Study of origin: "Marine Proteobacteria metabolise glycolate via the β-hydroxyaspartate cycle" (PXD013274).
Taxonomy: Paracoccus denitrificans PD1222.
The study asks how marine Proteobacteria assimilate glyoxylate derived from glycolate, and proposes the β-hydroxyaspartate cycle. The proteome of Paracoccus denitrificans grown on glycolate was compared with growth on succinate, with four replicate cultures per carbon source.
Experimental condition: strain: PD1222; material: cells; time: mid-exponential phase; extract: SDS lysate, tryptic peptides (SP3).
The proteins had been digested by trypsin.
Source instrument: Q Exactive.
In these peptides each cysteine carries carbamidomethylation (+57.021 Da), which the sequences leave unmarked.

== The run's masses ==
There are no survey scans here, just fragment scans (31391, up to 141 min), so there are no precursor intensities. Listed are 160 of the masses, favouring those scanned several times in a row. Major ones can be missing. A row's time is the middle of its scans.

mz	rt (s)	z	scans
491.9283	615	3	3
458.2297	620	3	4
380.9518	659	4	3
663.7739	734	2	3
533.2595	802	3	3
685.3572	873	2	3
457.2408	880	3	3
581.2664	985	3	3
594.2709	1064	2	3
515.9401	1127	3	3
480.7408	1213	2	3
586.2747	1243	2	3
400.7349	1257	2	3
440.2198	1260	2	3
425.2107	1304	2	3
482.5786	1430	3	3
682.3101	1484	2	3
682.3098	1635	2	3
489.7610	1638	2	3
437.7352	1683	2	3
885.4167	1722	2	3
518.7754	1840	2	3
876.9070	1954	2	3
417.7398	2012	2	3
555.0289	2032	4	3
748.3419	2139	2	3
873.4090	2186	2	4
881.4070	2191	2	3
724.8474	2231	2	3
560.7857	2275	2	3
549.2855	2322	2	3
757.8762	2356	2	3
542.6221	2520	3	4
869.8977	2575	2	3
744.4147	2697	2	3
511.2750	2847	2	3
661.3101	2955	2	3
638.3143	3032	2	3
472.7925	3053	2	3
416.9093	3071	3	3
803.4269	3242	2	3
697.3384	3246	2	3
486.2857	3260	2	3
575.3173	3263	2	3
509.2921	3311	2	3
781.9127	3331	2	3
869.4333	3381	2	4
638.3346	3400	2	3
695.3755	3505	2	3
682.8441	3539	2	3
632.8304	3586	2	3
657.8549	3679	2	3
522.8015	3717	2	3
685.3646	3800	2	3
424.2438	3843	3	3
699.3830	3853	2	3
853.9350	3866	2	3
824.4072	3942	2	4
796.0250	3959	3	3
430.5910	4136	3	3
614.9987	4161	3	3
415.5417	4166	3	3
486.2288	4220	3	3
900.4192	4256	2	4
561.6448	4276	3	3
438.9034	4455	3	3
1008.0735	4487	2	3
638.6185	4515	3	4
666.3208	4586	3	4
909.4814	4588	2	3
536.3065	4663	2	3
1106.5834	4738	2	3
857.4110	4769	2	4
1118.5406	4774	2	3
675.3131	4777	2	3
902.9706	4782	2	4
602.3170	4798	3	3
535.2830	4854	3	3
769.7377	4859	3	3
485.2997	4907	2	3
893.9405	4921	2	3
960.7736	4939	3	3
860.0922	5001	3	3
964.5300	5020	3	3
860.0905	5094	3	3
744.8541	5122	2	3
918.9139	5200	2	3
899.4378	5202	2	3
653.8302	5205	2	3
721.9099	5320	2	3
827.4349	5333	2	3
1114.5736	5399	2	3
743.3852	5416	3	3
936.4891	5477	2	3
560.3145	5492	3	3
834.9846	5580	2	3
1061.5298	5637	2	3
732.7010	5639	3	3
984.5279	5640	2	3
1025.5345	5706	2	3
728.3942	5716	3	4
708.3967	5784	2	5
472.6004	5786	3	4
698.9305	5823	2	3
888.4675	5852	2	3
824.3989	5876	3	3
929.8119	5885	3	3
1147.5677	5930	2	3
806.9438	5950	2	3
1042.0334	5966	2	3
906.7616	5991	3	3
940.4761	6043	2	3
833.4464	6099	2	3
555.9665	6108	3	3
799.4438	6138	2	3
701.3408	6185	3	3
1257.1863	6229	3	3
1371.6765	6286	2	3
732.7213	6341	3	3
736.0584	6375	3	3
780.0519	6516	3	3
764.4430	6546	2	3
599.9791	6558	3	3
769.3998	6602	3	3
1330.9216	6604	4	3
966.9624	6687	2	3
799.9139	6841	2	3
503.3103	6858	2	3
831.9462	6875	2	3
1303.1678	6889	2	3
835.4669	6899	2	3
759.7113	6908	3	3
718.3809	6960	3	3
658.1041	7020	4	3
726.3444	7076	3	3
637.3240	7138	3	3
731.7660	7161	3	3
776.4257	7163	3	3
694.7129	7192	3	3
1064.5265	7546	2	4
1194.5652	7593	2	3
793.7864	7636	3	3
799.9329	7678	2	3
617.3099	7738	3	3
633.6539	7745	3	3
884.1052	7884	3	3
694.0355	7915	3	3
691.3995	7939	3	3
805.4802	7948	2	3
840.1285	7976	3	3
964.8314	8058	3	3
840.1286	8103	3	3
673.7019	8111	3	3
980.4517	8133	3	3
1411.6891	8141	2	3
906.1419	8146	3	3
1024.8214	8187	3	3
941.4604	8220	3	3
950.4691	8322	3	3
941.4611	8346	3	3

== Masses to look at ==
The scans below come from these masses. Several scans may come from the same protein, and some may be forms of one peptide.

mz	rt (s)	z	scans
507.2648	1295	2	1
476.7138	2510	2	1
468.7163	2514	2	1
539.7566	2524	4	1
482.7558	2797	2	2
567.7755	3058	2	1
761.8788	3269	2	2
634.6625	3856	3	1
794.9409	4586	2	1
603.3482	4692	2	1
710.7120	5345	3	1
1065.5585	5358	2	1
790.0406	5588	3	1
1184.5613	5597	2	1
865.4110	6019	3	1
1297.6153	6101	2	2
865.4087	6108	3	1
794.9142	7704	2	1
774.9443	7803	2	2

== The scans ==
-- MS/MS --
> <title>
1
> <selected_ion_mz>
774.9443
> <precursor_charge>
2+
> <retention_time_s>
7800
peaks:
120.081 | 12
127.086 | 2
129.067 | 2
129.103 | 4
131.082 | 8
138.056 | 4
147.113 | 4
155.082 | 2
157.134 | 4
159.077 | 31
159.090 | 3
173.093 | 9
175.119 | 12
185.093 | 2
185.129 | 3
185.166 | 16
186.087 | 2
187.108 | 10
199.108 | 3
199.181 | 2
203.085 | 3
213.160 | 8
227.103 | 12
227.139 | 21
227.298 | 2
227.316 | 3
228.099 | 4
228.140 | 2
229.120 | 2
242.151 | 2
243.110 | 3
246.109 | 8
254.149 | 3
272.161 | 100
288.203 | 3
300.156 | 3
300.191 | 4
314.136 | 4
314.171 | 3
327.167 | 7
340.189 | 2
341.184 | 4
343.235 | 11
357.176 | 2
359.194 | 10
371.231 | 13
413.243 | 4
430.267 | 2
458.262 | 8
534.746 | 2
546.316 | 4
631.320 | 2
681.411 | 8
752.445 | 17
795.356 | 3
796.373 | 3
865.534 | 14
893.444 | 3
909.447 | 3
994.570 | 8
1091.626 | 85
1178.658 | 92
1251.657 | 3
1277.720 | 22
Best match: SALVSPEIAFFVLR
Est. probability: 0.99
Protein: GCN5-related N-acetyltransferase (Pden_1796, A1B2Z9)
Annotated peaks:
- 120.081: F immonium
- 131.082: a2
- 157.134: int(AL-CO)
- 159.077: b2
- 175.119: y1
- 185.093: int(SP)
- 185.129: int(AL)
- 185.166: int(LV-CO)
- 187.108: int(VS)
- 199.108: int(PE-CO)
- 213.160: int(LV)
- 227.103: int(PE)
- 254.149: b3-H2O
- 272.161: b3
- 288.203: y2
- 300.191: int(LVS)
- 314.136: int(SPE)
- 314.171: int(EIA)
- 340.189: int(PEI)
- 343.235: a4
- 371.231: b4
- 430.267: a5
- 458.262: b5
- 546.316: y9++
- 681.411: y5
- 752.445: y6
- 865.534: y7
- 994.570: y8
- 1091.626: y9
- 1178.658: y10
- 1277.720: y11

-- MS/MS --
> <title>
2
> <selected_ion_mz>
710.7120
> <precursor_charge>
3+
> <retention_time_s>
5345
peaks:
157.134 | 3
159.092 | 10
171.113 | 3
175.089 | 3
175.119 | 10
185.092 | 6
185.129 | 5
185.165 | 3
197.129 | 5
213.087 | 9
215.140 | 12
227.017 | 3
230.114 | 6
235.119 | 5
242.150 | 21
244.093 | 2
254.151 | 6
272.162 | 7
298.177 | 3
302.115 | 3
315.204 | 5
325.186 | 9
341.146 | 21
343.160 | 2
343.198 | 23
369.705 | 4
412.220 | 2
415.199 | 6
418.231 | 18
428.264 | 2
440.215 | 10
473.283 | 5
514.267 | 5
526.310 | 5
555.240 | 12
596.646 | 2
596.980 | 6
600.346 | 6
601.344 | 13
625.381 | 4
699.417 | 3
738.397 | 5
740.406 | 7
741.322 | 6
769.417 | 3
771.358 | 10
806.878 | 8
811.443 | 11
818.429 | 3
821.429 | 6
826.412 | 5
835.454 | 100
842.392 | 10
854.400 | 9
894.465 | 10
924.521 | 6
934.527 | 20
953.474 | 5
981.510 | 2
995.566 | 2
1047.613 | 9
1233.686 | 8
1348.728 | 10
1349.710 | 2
Best match: AGLTPDQVDWLVPHQANLR
Est. probability: 0.90
Protein: Beta-ketoacyl-[acyl-carrier-protein] synthase III (fabH, A1B364)
Annotated peaks:
- 159.092: W immonium
- 171.113: int(GL)
- 175.119: y1
- 185.092: int(PD-CO)
- 197.129: int(VP)
- 213.087: int(PD)
- 215.140: int(LT)
- 235.119: int(PH)
- 242.150: b3
- 244.093: int(DQ)
- 254.151: int(GLT-H2O)
- 272.162: int(GLT)
- 302.115: int(DW)
- 315.204: a4
- 325.186: b4-H2O
- 341.146: int(PDQ)
- 343.160: int(DQV)
- 343.198: b4
- 369.705: y6++
- 415.199: int(DWL)
- 418.231: y7++
- 440.215: int(PDQV)
- 473.283: y4
- 514.267: int(VDWL)
- 555.240: int(PDQVD)
- 601.344: y5
- 738.397: y6
- 741.322: int(PDQVDW)
- 818.429: y7-NH3
- 835.454: y7
- 894.465: y15++
- 934.527: y8
- 1047.613: y9
- 1233.686: y10
Likely also present: FTDWSHRPLSDAQAAYALADVTHLR, charge 4, m/z 711.11; its peaks: y4 526.310, y5 625.381, y6 740.406, y7 811.443, y8 924.521, y9 995.566

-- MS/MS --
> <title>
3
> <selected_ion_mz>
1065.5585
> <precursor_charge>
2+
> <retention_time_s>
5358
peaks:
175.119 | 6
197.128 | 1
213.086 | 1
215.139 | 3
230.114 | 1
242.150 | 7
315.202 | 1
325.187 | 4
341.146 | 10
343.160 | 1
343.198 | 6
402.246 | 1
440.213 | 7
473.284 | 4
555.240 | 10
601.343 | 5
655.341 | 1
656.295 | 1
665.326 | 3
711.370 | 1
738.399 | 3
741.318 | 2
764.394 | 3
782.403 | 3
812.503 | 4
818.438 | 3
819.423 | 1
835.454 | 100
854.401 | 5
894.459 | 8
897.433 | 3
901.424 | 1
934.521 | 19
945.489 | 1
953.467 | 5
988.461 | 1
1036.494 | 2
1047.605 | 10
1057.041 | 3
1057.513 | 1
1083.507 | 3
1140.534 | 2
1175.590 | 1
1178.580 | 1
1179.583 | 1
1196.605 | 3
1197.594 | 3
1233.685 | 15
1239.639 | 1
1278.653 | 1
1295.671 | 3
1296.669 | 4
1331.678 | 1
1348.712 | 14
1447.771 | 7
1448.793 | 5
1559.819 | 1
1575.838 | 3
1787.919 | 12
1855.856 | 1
The same neutral mass as scan 2, in a different charge state and at about the same time. The peaks in common include that scan's y4, y5, y6, y7, y8, y9, y10 and y15++.
Best match: AGLTPDQVDWLVPHQANLR
Est. probability: 0.99
Protein: Beta-ketoacyl-[acyl-carrier-protein] synthase III (fabH, A1B364)
Annotated peaks:
- 175.119: y1
- 197.128: int(VP)
- 213.086: int(PD)
- 215.139: int(LT)
- 242.150: b3
- 315.202: a4
- 325.187: b4-H2O
- 341.146: int(PDQ)
- 343.160: int(DQV)
- 343.198: b4
- 402.246: y3
- 440.213: int(PDQV)
- 473.284: y4
- 555.240: int(PDQVD)
- 601.343: y5
- 665.326: b7-H2O
- 738.399: y6
- 741.318: int(PDQVDW)
- 764.394: b8-H2O
- 782.403: b8
- 835.454: y7
- 894.459: y15++
- 897.433: b9
- 934.521: y8
- 1047.605: y9
- 1057.041: parent-NH3++
- 1083.507: b10
- 1178.580: b11-H2O
- 1179.583: b11-H2O 13C
- 1196.605: b11
- 1233.685: y10
- 1295.671: b12
- 1296.669: b12 13C
- 1331.678: y11-NH3
- 1348.712: y11
- 1447.771: y12
- 1575.838: y13
- 1787.919: y15

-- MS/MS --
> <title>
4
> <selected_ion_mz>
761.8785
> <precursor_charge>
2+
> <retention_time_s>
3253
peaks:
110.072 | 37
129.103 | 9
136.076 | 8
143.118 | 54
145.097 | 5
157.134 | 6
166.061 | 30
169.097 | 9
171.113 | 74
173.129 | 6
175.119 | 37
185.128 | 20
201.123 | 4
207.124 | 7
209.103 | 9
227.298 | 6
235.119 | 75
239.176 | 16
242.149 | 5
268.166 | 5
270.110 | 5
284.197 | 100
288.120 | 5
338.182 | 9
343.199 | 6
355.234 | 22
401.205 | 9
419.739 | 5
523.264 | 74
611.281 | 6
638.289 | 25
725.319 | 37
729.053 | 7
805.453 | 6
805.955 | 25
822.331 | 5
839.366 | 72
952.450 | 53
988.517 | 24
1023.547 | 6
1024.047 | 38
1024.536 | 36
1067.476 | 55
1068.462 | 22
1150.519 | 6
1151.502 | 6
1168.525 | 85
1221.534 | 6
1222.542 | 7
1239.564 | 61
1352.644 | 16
Best match: GILATDLNSDGQYR
Est. probability: 0.99
Protein: Beta-ketoacyl-[acyl-carrier-protein] synthase III (fabH, A1B364)
Annotated peaks:
- 136.076: Y immonium
- 143.118: a2
- 157.134: int(LA-CO)
- 171.113: b2
- 175.119: y1
- 185.128: int(LA)
- 270.110: int(ATD-H2O)
- 284.197: b3
- 288.120: int(ATD)
- 338.182: y2
- 355.234: b4
- 401.205: int(LATD)
- 523.264: y4
- 611.281: y11-H2O++
- 638.289: y5
- 725.319: y6
- 822.331: y7-NH3
- 839.366: y7
- 952.450: y8
- 1067.476: y9
- 1150.519: y10-H2O
- 1151.502: y10-NH3
- 1168.525: y10
- 1222.542: y11-NH3
- 1239.564: y11
- 1352.644: y12

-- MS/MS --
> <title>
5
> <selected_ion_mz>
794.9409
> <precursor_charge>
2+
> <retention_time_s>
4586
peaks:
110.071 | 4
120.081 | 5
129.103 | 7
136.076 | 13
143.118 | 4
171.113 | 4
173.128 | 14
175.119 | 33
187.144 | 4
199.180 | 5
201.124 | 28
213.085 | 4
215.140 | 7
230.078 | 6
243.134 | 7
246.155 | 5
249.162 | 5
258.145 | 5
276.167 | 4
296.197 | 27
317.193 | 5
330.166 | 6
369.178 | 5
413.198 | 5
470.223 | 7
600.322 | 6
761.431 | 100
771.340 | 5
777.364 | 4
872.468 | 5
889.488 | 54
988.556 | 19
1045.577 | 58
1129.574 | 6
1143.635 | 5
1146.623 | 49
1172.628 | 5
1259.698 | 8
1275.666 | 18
Best match: LSLETGVQPTFVAAR
Est. probability: 0.99
Protein: GCN5-related N-acetyltransferase (Pden_1796, A1B2Z9)
Annotated peaks:
- 120.081: F immonium
- 143.118: int(VA-CO)
- 171.113: int(VA)
- 173.128: a2
- 175.119: y1
- 201.124: b2
- 215.140: int(LE-CO)
- 243.134: int(LE)
- 246.155: y2
- 258.145: int(TGV)
- 296.197: b3-H2O
- 317.193: y3
- 330.166: int(SLE)
- 761.431: y7
- 872.468: y8-NH3
- 889.488: y8
- 988.556: y9
- 1045.577: y10
- 1146.623: y11
- 1275.666: y12

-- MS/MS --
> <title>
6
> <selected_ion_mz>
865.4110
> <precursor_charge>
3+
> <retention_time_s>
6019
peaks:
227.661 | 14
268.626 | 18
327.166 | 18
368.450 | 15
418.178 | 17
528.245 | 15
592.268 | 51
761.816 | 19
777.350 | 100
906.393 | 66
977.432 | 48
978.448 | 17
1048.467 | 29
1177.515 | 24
Best match: GTCVLFGDGAGAVVLEAAEGQGSSADR
Est. probability: 0.90
Protein: Beta-ketoacyl-[acyl-carrier-protein] synthase III (fabH, A1B364)
Annotated peaks:
- 418.178: b4
- 592.268: y6
- 777.350: y8
- 906.393: y9
- 977.432: y10
- 978.448: b10
- 1048.467: y11
- 1177.515: y12

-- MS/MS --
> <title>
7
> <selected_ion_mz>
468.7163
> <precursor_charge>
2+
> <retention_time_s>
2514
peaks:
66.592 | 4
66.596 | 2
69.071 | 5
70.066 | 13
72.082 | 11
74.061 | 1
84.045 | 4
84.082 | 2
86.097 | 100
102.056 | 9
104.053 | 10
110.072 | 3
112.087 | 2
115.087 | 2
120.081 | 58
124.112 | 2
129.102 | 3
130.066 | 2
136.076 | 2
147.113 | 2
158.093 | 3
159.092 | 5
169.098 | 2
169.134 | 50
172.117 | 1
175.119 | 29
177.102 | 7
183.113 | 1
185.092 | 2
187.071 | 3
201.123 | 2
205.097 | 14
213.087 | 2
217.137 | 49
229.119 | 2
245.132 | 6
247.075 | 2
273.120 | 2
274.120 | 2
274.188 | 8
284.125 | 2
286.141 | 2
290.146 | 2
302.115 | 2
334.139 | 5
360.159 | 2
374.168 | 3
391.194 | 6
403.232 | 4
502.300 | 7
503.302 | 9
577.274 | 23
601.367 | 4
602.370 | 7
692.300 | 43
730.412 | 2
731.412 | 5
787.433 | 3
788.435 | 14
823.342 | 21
Best match: IMDWTDR
Est. probability: 0.99
Protein: Beta-ketoacyl-[acyl-carrier-protein] synthase III (fabH, A1B364)
Annotated peaks:
- 74.061: T immonium
- 86.097: L/I immonium
- 104.053: M immonium
- 112.087: R-NH3 immonium
- 158.093: y1-NH3
- 159.092: W immonium
- 175.119: y1
- 217.137: a2
- 245.132: b2
- 247.075: int(MD)
- 273.120: y2-NH3
- 274.120: int(DW-CO)
- 290.146: y2
- 302.115: int(DW)
- 360.159: b3
- 374.168: y3-NH3
- 391.194: y3
- 577.274: y4
- 692.300: y5
- 823.342: y6

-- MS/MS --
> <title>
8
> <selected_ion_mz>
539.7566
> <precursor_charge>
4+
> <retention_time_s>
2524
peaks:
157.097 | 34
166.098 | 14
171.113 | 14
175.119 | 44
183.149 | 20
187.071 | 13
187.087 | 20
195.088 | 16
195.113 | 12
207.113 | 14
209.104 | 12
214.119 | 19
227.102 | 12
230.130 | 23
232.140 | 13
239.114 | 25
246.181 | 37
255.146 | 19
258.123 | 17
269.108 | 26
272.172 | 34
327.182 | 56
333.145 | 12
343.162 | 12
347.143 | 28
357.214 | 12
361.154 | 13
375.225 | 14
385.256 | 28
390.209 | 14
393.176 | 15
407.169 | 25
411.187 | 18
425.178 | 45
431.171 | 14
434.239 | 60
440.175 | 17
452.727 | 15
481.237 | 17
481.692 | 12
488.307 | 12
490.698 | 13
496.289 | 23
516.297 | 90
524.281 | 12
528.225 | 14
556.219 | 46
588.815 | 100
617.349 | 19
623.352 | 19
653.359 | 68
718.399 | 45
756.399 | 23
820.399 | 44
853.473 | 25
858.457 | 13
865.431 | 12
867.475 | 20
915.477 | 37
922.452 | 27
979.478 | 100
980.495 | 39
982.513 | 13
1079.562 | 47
Best match: HTADMHADTPPESIHMLPR
Est. probability: 0.99
Protein: GCN5-related N-acetyltransferase (Pden_1796, A1B2Z9)
Annotated peaks:
- 175.119: y1
- 187.071: int(AD)
- 195.113: int(PP)
- 209.104: int(HA)
- 227.102: int(PE)
- 239.114: b2
- 255.146: y2-NH3
- 269.108: int(MH)
- 272.172: y2
- 327.182: y5++
- 347.143: b6++
- 385.256: y3
- 407.169: b4-H2O
- 411.187: int(DTPP)
- 425.178: b4
- 431.171: b8-H2O++
- 440.175: b8++
- 481.692: b9-H2O++
- 490.698: b9++
- 516.297: y4
- 528.225: a5
- 556.219: b5
- 588.815: y10++
- 653.359: y5
- 853.473: y7
- 982.513: y8
- 1079.562: y9
Likely also present: VGGM[+15.9949]TEIEVK, charge 2, m/z 539.78; its peaks: b2 157.097, b3 214.119, y2 246.181, b4 361.154, y3 375.225, y4 488.307, y5 617.349, y6 718.399, y7 865.431, y8 922.452, y9 979.478

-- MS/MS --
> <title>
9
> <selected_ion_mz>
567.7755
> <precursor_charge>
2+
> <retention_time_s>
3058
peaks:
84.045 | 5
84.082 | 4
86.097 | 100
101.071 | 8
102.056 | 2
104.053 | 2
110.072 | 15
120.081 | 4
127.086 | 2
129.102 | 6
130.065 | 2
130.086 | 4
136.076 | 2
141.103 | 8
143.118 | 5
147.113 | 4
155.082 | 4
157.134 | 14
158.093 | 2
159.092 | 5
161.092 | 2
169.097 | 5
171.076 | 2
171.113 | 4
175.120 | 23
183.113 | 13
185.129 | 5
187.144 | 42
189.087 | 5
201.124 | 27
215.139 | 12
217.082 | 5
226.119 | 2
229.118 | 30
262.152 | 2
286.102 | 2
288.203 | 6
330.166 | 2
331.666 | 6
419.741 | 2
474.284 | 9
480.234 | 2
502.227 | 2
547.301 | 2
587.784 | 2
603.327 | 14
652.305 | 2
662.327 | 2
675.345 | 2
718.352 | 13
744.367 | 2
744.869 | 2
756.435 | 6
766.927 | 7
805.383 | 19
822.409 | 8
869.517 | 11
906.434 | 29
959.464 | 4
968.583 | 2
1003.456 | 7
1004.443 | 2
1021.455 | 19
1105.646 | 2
Best match: LDTSDEWIR
Est. probability: 0.99
Protein: Beta-ketoacyl-[acyl-carrier-protein] synthase III (fabH, A1B364)
Annotated peaks:
- 84.045: E-H2O immonium
- 86.097: L/I immonium
- 102.056: E immonium
- 158.093: y1-NH3
- 159.092: W immonium
- 161.092: int(TS-CO)
- 171.076: int(TS-H2O)
- 175.120: y1
- 189.087: int(TS)
- 201.124: a2
- 217.082: int(DT)
- 229.118: b2
- 288.203: y2
- 330.166: b3
- 474.284: y3
- 502.227: y8-H2O++
- 603.327: y4
- 718.352: y5
- 805.383: y6
- 906.434: y7
- 1003.456: y8-H2O
- 1004.443: y8-NH3
- 1021.455: y8

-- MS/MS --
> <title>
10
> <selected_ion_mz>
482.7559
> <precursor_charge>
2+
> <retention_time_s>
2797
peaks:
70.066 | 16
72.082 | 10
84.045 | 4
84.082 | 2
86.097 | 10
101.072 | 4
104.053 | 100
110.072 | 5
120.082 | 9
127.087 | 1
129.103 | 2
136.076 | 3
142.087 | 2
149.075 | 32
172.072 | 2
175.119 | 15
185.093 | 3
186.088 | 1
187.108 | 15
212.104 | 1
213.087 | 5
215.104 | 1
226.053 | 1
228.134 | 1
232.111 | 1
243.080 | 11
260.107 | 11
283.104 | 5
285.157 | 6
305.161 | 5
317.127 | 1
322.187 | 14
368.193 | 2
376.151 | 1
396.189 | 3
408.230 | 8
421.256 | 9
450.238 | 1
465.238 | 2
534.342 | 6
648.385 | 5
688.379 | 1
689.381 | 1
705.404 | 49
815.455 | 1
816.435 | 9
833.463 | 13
Best match: MQGNLVFR
Est. probability: 0.99
Protein: Beta-ketoacyl-[acyl-carrier-protein] synthase III (fabH, A1B364)
Annotated peaks:
- 72.082: V immonium
- 84.045: Q-NH3 immonium
- 86.097: L/I immonium
- 101.072: Q immonium
- 104.053: M immonium
- 120.082: F immonium
- 172.072: int(GN)
- 175.119: y1
- 186.088: int(QG)
- 228.134: int(NL)
- 232.111: a2
- 243.080: b2-NH3
- 260.107: b2
- 285.157: int(GNL)
- 305.161: y2-NH3
- 317.127: b3
- 322.187: y2
- 421.256: y3
- 534.342: y4
- 648.385: y5
- 688.379: y6-NH3
- 705.404: y6
- 816.435: y7-NH3
- 833.463: y7

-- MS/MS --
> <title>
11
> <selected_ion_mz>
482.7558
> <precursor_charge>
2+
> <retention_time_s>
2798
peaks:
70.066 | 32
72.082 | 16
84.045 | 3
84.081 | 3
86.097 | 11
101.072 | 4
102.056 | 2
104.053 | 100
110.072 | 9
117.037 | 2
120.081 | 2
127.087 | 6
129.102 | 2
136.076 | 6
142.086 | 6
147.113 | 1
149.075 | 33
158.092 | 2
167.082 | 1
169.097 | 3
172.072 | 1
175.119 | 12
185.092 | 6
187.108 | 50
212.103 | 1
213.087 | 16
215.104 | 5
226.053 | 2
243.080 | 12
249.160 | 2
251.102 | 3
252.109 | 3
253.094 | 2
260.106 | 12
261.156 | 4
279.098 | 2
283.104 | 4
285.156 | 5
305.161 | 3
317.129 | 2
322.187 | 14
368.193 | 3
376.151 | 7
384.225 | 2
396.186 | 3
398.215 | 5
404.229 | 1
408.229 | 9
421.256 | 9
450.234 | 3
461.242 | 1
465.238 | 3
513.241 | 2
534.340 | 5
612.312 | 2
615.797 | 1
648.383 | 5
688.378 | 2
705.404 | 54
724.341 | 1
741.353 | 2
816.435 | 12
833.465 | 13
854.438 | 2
The same precursor as scan 10 and at about the same time. The peaks in common include that scan's b3, y1, y2, y3, y4, y5, y6 and y7.
Best match: MQGNLVFR
Est. probability: 0.99
Protein: Beta-ketoacyl-[acyl-carrier-protein] synthase III (fabH, A1B364)
Annotated peaks:
- 72.082: V immonium
- 84.045: Q-NH3 immonium
- 86.097: L/I immonium
- 101.072: Q immonium
- 104.053: M immonium
- 120.081: F immonium
- 158.092: y1-NH3
- 172.072: int(GN)
- 175.119: y1
- 243.080: b2-NH3
- 260.106: b2
- 285.156: int(GNL)
- 305.161: y2-NH3
- 317.129: b3
- 322.187: y2
- 384.225: int(GNLV)
- 404.229: y3-NH3
- 421.256: y3
- 534.340: y4
- 648.383: y5
- 688.378: y6-NH3
- 705.404: y6
- 816.435: y7-NH3
- 833.465: y7
Likely also present: DVPDYLEVDHNK, charge 3, m/z 481.90; its peaks: y1 147.113, b2 215.104, y2 261.156, y3 398.215, y4 513.241, y5 612.312, y6 741.353, y7 854.438

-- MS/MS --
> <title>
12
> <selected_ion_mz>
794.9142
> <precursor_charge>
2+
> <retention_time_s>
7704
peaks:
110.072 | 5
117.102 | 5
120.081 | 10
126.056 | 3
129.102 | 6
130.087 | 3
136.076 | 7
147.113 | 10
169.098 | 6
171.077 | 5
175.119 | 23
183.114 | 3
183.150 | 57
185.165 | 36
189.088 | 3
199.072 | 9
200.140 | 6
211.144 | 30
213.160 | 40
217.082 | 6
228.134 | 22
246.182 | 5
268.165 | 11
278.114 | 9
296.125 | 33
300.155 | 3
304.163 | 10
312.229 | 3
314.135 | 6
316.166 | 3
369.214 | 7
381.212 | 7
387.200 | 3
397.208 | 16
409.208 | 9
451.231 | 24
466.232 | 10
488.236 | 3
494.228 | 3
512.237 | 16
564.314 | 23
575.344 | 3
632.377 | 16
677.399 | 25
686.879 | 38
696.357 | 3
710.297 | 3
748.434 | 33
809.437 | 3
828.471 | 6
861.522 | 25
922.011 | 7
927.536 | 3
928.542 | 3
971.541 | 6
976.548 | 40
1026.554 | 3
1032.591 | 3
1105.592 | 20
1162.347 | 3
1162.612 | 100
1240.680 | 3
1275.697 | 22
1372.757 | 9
Best match: ESPLGEDLALLFER
Est. probability: 0.99
Protein: GCN5-related N-acetyltransferase (Pden_1796, A1B2Z9)
Annotated peaks:
- 120.081: F immonium
- 175.119: y1
- 183.150: int(PL-CO)
- 189.088: a2
- 199.072: b2-H2O
- 211.144: int(PL)
- 217.082: b2
- 268.165: int(PLG)
- 296.125: b3-H2O
- 300.155: int(LGE)
- 304.163: y2
- 314.135: b3
- 397.208: int(PLGE)
- 409.208: b4-H2O
- 451.231: y3
- 466.232: b5-H2O
- 512.237: int(PLGED)
- 564.314: y4
- 677.399: y5
- 686.879: y12++
- 710.297: b7-H2O
- 748.434: y6
- 861.522: y7
- 976.548: y8
- 1105.592: y9
- 1162.612: y10
- 1275.697: y11
- 1372.757: y12
Likely also present: VLVQVTATDVIHAWTIPAFAVK, charge 3, m/z 793.79; its peaks: y1 147.113, b2 213.160, y2 246.182, b3 312.229, y6 632.377, y9 1032.591, y11 1240.680

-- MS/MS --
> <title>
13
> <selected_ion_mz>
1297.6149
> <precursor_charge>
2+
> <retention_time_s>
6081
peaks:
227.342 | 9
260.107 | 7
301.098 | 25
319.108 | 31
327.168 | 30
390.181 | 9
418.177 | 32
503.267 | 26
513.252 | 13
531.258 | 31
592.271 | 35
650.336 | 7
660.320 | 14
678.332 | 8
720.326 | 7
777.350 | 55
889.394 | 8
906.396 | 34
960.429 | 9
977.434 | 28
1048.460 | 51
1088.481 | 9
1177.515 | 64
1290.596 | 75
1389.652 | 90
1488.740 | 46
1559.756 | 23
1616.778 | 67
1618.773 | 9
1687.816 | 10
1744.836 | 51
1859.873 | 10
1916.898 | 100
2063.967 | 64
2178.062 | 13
Same neutral mass as scan 6, at another charge. The peaks in common include scan 6's b4, y6, y8, y9, y10, y11 and y12.
Best match: GTCVLFGDGAGAVVLEAAEGQGSSADR
Est. probability: 0.99
Protein: Beta-ketoacyl-[acyl-carrier-protein] synthase III (fabH, A1B364)
Annotated peaks:
- 260.107: int(CV)
- 301.098: b3-H2O
- 319.108: b3
- 390.181: a4
- 418.177: b4
- 503.267: a5
- 513.252: b5-H2O
- 531.258: b5
- 592.271: y6
- 650.336: a6
- 660.320: b6-H2O
- 678.332: b6
- 720.326: y7
- 777.350: y8
- 889.394: b9-H2O
- 906.396: y9
- 960.429: b10-H2O
- 977.434: y10
- 1048.460: y11
- 1088.481: b12-H2O
- 1177.515: y12
- 1290.596: y13
- 1389.652: y14
- 1488.740: y15
- 1559.756: y16
- 1616.778: y17
- 1687.816: y18
- 1744.836: y19
- 1859.873: y20
- 1916.898: y21
- 2063.967: y22

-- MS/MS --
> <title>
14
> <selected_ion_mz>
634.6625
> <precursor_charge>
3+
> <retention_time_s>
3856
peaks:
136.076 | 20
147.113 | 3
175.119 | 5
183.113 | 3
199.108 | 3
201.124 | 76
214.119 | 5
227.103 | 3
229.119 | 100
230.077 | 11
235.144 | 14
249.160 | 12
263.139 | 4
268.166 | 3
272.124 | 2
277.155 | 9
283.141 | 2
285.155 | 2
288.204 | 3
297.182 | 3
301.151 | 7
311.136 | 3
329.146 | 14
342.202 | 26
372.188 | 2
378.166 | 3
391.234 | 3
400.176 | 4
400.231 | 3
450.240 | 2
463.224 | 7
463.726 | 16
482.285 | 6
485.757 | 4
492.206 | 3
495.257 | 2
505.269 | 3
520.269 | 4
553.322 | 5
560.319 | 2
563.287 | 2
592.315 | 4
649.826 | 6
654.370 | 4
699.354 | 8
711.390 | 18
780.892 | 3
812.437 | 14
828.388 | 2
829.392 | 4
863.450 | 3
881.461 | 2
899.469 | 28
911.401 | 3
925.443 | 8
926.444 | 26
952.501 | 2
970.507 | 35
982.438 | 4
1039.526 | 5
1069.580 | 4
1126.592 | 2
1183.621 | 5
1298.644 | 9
Best match: DLLYVDGGVASTGTAGHLR
Est. probability: 0.99
Protein: Beta-ketoacyl-[acyl-carrier-protein] synthase III (fabH, A1B364)
Annotated peaks:
- 136.076: Y immonium
- 175.119: y1
- 201.124: a2
- 214.119: int(GGV)
- 229.119: b2
- 230.077: int(DGG)
- 235.144: int(YV-CO)
- 249.160: int(LY-CO)
- 263.139: int(YV)
- 272.124: int(VDG)
- 277.155: int(LY)
- 285.155: int(GGVA)
- 288.204: y2
- 329.146: int(VDGG)
- 342.202: b3
- 378.166: int(YVD)
- 450.240: y9++
- 482.285: y4
- 485.757: y10++
- 505.269: b4
- 553.322: y5
- 592.315: y13++
- 649.826: y14++
- 654.370: y6
- 711.390: y7
- 780.892: y16++
- 812.437: y8
- 881.461: y9-H2O
- 899.469: y9
- 952.501: y10-H2O
- 970.507: y10
- 1069.580: y11
- 1126.592: y12
- 1183.621: y13
- 1298.644: y14

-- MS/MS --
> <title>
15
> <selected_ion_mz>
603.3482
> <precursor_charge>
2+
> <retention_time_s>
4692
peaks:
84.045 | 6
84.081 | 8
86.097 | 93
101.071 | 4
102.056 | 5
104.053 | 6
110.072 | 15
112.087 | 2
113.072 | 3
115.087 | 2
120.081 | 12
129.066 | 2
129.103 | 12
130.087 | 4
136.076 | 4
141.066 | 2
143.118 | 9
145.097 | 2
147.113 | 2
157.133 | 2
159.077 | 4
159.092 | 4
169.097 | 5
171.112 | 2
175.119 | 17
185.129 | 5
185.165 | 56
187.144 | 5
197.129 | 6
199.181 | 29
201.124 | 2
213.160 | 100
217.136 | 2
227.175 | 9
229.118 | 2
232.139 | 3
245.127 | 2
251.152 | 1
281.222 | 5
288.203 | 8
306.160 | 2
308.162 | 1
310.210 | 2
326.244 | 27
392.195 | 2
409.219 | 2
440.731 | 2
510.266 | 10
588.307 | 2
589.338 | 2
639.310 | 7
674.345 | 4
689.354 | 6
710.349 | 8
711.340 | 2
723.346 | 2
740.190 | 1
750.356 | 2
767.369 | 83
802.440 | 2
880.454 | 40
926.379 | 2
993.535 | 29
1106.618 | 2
Best match: VLLIGAETFSR
Est. probability: 0.99
Protein: Beta-ketoacyl-[acyl-carrier-protein] synthase III (fabH, A1B364)
Annotated peaks:
- 84.045: E-H2O immonium
- 86.097: L/I immonium
- 101.071: int(GA-CO)
- 102.056: E immonium
- 112.087: R-NH3 immonium
- 120.081: F immonium
- 129.066: int(GA)
- 143.118: int(IG-CO)
- 171.112: int(IG)
- 175.119: y1
- 185.165: a2
- 199.181: int(LL-CO)
- 213.160: b2
- 227.175: int(LL)
- 245.127: y2-NH3
- 326.244: b3
- 392.195: y3-NH3
- 409.219: y3
- 440.731: y8++
- 510.266: y4
- 639.310: y5
- 710.349: y6
- 767.369: y7
- 880.454: y8
- 993.535: y9
- 1106.618: y10

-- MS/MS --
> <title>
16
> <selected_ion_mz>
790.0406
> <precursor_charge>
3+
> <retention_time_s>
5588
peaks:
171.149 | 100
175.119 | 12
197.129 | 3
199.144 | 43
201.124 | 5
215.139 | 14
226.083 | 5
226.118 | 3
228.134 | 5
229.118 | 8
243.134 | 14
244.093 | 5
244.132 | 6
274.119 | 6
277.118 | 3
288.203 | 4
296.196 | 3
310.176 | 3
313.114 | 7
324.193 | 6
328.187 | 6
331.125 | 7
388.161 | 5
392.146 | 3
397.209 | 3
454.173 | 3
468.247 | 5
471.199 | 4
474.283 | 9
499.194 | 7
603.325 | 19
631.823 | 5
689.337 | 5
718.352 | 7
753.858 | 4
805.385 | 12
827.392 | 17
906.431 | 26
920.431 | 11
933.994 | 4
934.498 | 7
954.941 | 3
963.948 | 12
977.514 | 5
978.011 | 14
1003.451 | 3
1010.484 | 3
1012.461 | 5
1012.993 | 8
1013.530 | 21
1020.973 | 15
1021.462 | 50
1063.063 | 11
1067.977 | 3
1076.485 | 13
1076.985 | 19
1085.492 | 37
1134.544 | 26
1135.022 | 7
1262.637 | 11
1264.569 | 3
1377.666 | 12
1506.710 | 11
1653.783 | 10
Against scan 9, this peptide measures about 1233.56 Da heavier. Shared peaks include that scan's y1, y2, y3, y4, y5, y6, y7 and y8.
Best match: VVENSWFEDKLDTSDEWIR
Est. probability: 0.99
Protein: Beta-ketoacyl-[acyl-carrier-protein] synthase III (fabH, A1B364)
Annotated peaks:
- 171.149: a2
- 175.119: y1
- 199.144: b2
- 201.124: int(VE-CO)
- 226.083: int(EN-H2O)
- 229.118: int(VE)
- 244.093: int(EN)
- 274.119: int(SW)
- 277.118: int(FE)
- 288.203: y2
- 310.176: b3-H2O
- 313.114: int(ENS-H2O)
- 328.187: b3
- 331.125: int(ENS)
- 388.161: int(NSW)
- 392.146: int(FED)
- 474.283: y3
- 603.325: y4
- 631.823: y10++
- 689.337: y11++
- 718.352: y5
- 753.858: y12++
- 805.385: y6
- 827.392: y13++
- 906.431: y7
- 920.431: y14++
- 954.941: y15-H2O++
- 963.948: y15++
- 1003.451: y8-H2O
- 1012.461: y16-NH3++
- 1020.973: y16++
- 1021.462: y8
- 1076.485: y17-H2O++
- 1076.985: y17-NH3++
- 1085.492: y17++
- 1134.544: y9
- 1135.022: y18++
- 1262.637: y10
- 1377.666: y11
- 1506.710: y12
- 1653.783: y13

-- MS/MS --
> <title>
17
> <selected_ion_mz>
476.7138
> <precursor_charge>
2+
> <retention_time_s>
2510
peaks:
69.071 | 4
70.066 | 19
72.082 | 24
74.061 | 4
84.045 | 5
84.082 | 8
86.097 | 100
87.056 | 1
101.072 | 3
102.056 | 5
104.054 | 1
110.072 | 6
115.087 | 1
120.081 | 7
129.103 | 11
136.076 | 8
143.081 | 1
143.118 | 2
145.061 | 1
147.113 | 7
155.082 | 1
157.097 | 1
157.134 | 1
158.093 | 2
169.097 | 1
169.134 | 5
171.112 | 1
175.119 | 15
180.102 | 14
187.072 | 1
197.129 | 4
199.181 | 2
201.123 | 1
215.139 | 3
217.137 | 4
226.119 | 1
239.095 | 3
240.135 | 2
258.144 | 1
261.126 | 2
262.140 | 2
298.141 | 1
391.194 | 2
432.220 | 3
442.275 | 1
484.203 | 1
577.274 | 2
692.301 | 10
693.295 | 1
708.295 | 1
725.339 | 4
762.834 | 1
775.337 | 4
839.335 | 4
Against scan 7, this peptide measures about 16.00 Da heavier. The peaks in common include scan 7's y1, y3, y4 and y5. Moved by the same mass: scan 7's b2 to 261.126, y6 to 839.335.
Best match: IM[+15.9949]DWTDR
Est. probability: 0.99
Protein: Beta-ketoacyl-[acyl-carrier-protein] synthase III (fabH, A1B364)
Annotated peaks:
- 74.061: T immonium
- 86.097: L/I immonium
- 104.054: M immonium
- 158.093: y1-NH3
- 175.119: y1
- 197.129: b2-CH4SO
- 261.126: b2
- 391.194: y3
- 577.274: y4
- 692.301: y5
- 775.337: y6-CH4SO
- 839.335: y6

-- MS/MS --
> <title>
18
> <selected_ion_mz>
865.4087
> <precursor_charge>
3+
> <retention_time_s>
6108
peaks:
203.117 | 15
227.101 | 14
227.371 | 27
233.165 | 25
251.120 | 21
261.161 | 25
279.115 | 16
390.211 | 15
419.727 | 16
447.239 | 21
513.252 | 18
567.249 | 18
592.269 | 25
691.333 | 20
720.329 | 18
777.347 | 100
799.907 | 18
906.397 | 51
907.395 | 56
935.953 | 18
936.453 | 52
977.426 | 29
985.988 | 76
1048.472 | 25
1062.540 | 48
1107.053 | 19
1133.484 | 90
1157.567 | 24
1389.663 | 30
Same precursor as scan 6. Recurring here: that scan's y6, y8, y9, y10 and y11.
Best match: GTCVLFGDGAGAVVLEAAEGQGSSADR
Est. probability: 0.90
Protein: Beta-ketoacyl-[acyl-carrier-protein] synthase III (fabH, A1B364)
Annotated peaks:
- 513.252: b5-H2O
- 592.269: y6
- 720.329: y7
- 777.347: y8
- 799.907: y17-H2O++
- 906.397: y9
- 907.395: b9
- 977.426: y10
- 1048.472: y11
- 1389.663: y14

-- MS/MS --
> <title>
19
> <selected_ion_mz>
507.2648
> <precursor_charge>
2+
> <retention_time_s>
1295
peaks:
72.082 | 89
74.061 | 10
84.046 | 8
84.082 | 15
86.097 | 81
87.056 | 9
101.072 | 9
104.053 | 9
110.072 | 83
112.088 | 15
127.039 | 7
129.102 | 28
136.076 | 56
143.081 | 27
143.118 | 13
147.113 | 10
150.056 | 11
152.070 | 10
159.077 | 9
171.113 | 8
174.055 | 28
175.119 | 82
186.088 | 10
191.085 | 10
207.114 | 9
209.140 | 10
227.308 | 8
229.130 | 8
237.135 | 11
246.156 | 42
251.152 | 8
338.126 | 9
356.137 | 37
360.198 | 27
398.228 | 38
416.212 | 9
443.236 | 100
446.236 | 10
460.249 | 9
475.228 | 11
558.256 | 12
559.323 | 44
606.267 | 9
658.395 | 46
Best match: SMHVLAEAR
Est. probability: 0.99
Protein: GCN5-related N-acetyltransferase (Pden_1796, A1B2Z9)
Annotated peaks:
- 72.082: V immonium
- 84.046: E-H2O immonium
- 86.097: L/I immonium
- 104.053: M immonium
- 110.072: H immonium
- 112.088: R-NH3 immonium
- 175.119: y1
- 191.085: a2
- 209.140: int(HV-CO)
- 229.130: y2-NH3
- 237.135: int(HV)
- 246.156: y2
- 338.126: b3-H2O
- 356.137: b3
- 398.228: y7++
- 446.236: y4
- 559.323: y5
- 658.395: y6

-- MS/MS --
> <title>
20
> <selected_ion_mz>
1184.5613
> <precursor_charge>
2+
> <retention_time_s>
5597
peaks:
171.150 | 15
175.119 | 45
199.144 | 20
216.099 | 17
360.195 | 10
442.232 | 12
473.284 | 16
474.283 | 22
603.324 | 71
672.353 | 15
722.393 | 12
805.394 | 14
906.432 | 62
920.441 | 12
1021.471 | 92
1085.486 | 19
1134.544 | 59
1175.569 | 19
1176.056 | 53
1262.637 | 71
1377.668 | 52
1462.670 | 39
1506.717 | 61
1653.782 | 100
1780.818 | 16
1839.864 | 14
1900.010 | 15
The same neutral mass as scan 16, in a different charge state and at about the same time. Shared peaks include that scan's y8, y9, y10, y11, y12, y13, y14++ and y17++.
Best match: VVENSWFEDKLDTSDEWIR
Est. probability: 0.99
Protein: Beta-ketoacyl-[acyl-carrier-protein] synthase III (fabH, A1B364)
Annotated peaks:
- 171.150: a2
- 175.119: y1
- 199.144: b2
- 442.232: b4
- 474.283: y3
- 603.324: y4
- 805.394: y6
- 906.432: y7
- 920.441: y14++
- 1021.471: y8
- 1085.486: y17++
- 1134.544: y9
- 1175.569: parent-H2O++
- 1176.056: parent-NH3++
- 1262.637: y10
- 1377.668: y11
- 1462.670: b12
- 1506.717: y12
- 1653.782: y13
- 1839.864: y14

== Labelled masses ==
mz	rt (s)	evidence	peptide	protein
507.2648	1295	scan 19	SMHVLAEAR	GCN5-related N-acetyltransferase (A1B2Z9)
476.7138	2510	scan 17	IM[+15.9949]DWTDR	fabH
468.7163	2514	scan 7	IMDWTDR	fabH
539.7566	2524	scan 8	HTADMHADTPPESIHMLPR	GCN5-related N-acetyltransferase (A1B2Z9)
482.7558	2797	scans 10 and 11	MQGNLVFR	fabH
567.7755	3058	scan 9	LDTSDEWIR	fabH
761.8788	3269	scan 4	GILATDLNSDGQYR	fabH
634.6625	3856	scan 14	DLLYVDGGVASTGTAGHLR	fabH
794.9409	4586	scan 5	LSLETGVQPTFVAAR	GCN5-related N-acetyltransferase (A1B2Z9)
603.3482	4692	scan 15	VLLIGAETFSR	fabH
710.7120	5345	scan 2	AGLTPDQVDWLVPHQANLR	fabH
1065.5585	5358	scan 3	AGLTPDQVDWLVPHQANLR	fabH
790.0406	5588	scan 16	VVENSWFEDKLDTSDEWIR	fabH
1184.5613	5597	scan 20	VVENSWFEDKLDTSDEWIR	fabH
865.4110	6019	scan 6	GTCVLFGDGAGAVVLEAAEGQGSSADR	fabH
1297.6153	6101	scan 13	GTCVLFGDGAGAVVLEAAEGQGSSADR	fabH
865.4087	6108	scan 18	GTCVLFGDGAGAVVLEAAEGQGSSADR	fabH
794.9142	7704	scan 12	ESPLGEDLALLFER	GCN5-related N-acetyltransferase (A1B2Z9)
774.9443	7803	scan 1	SALVSPEIAFFVLR	GCN5-related N-acetyltransferase (A1B2Z9)

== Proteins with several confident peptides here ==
- Scans 1, 5, 8, 12 and 19: 5 peptides of GCN5-related N-acetyltransferase (Pden_1796, A1B2Z9). These scans cover residues 11-57, 80-88 and 112-126 of its 160 residues.
- Scans 2, 3, 4, 6, 7, 9, 10, 11, 13, 14, 15, 16, 17, 18 and 20: 9 peptides of Beta-ketoacyl-[acyl-carrier-protein] synthase III (fabH, A1B364). These scans cover residues 17-35, 135-220 and 237-255 of its 323 residues.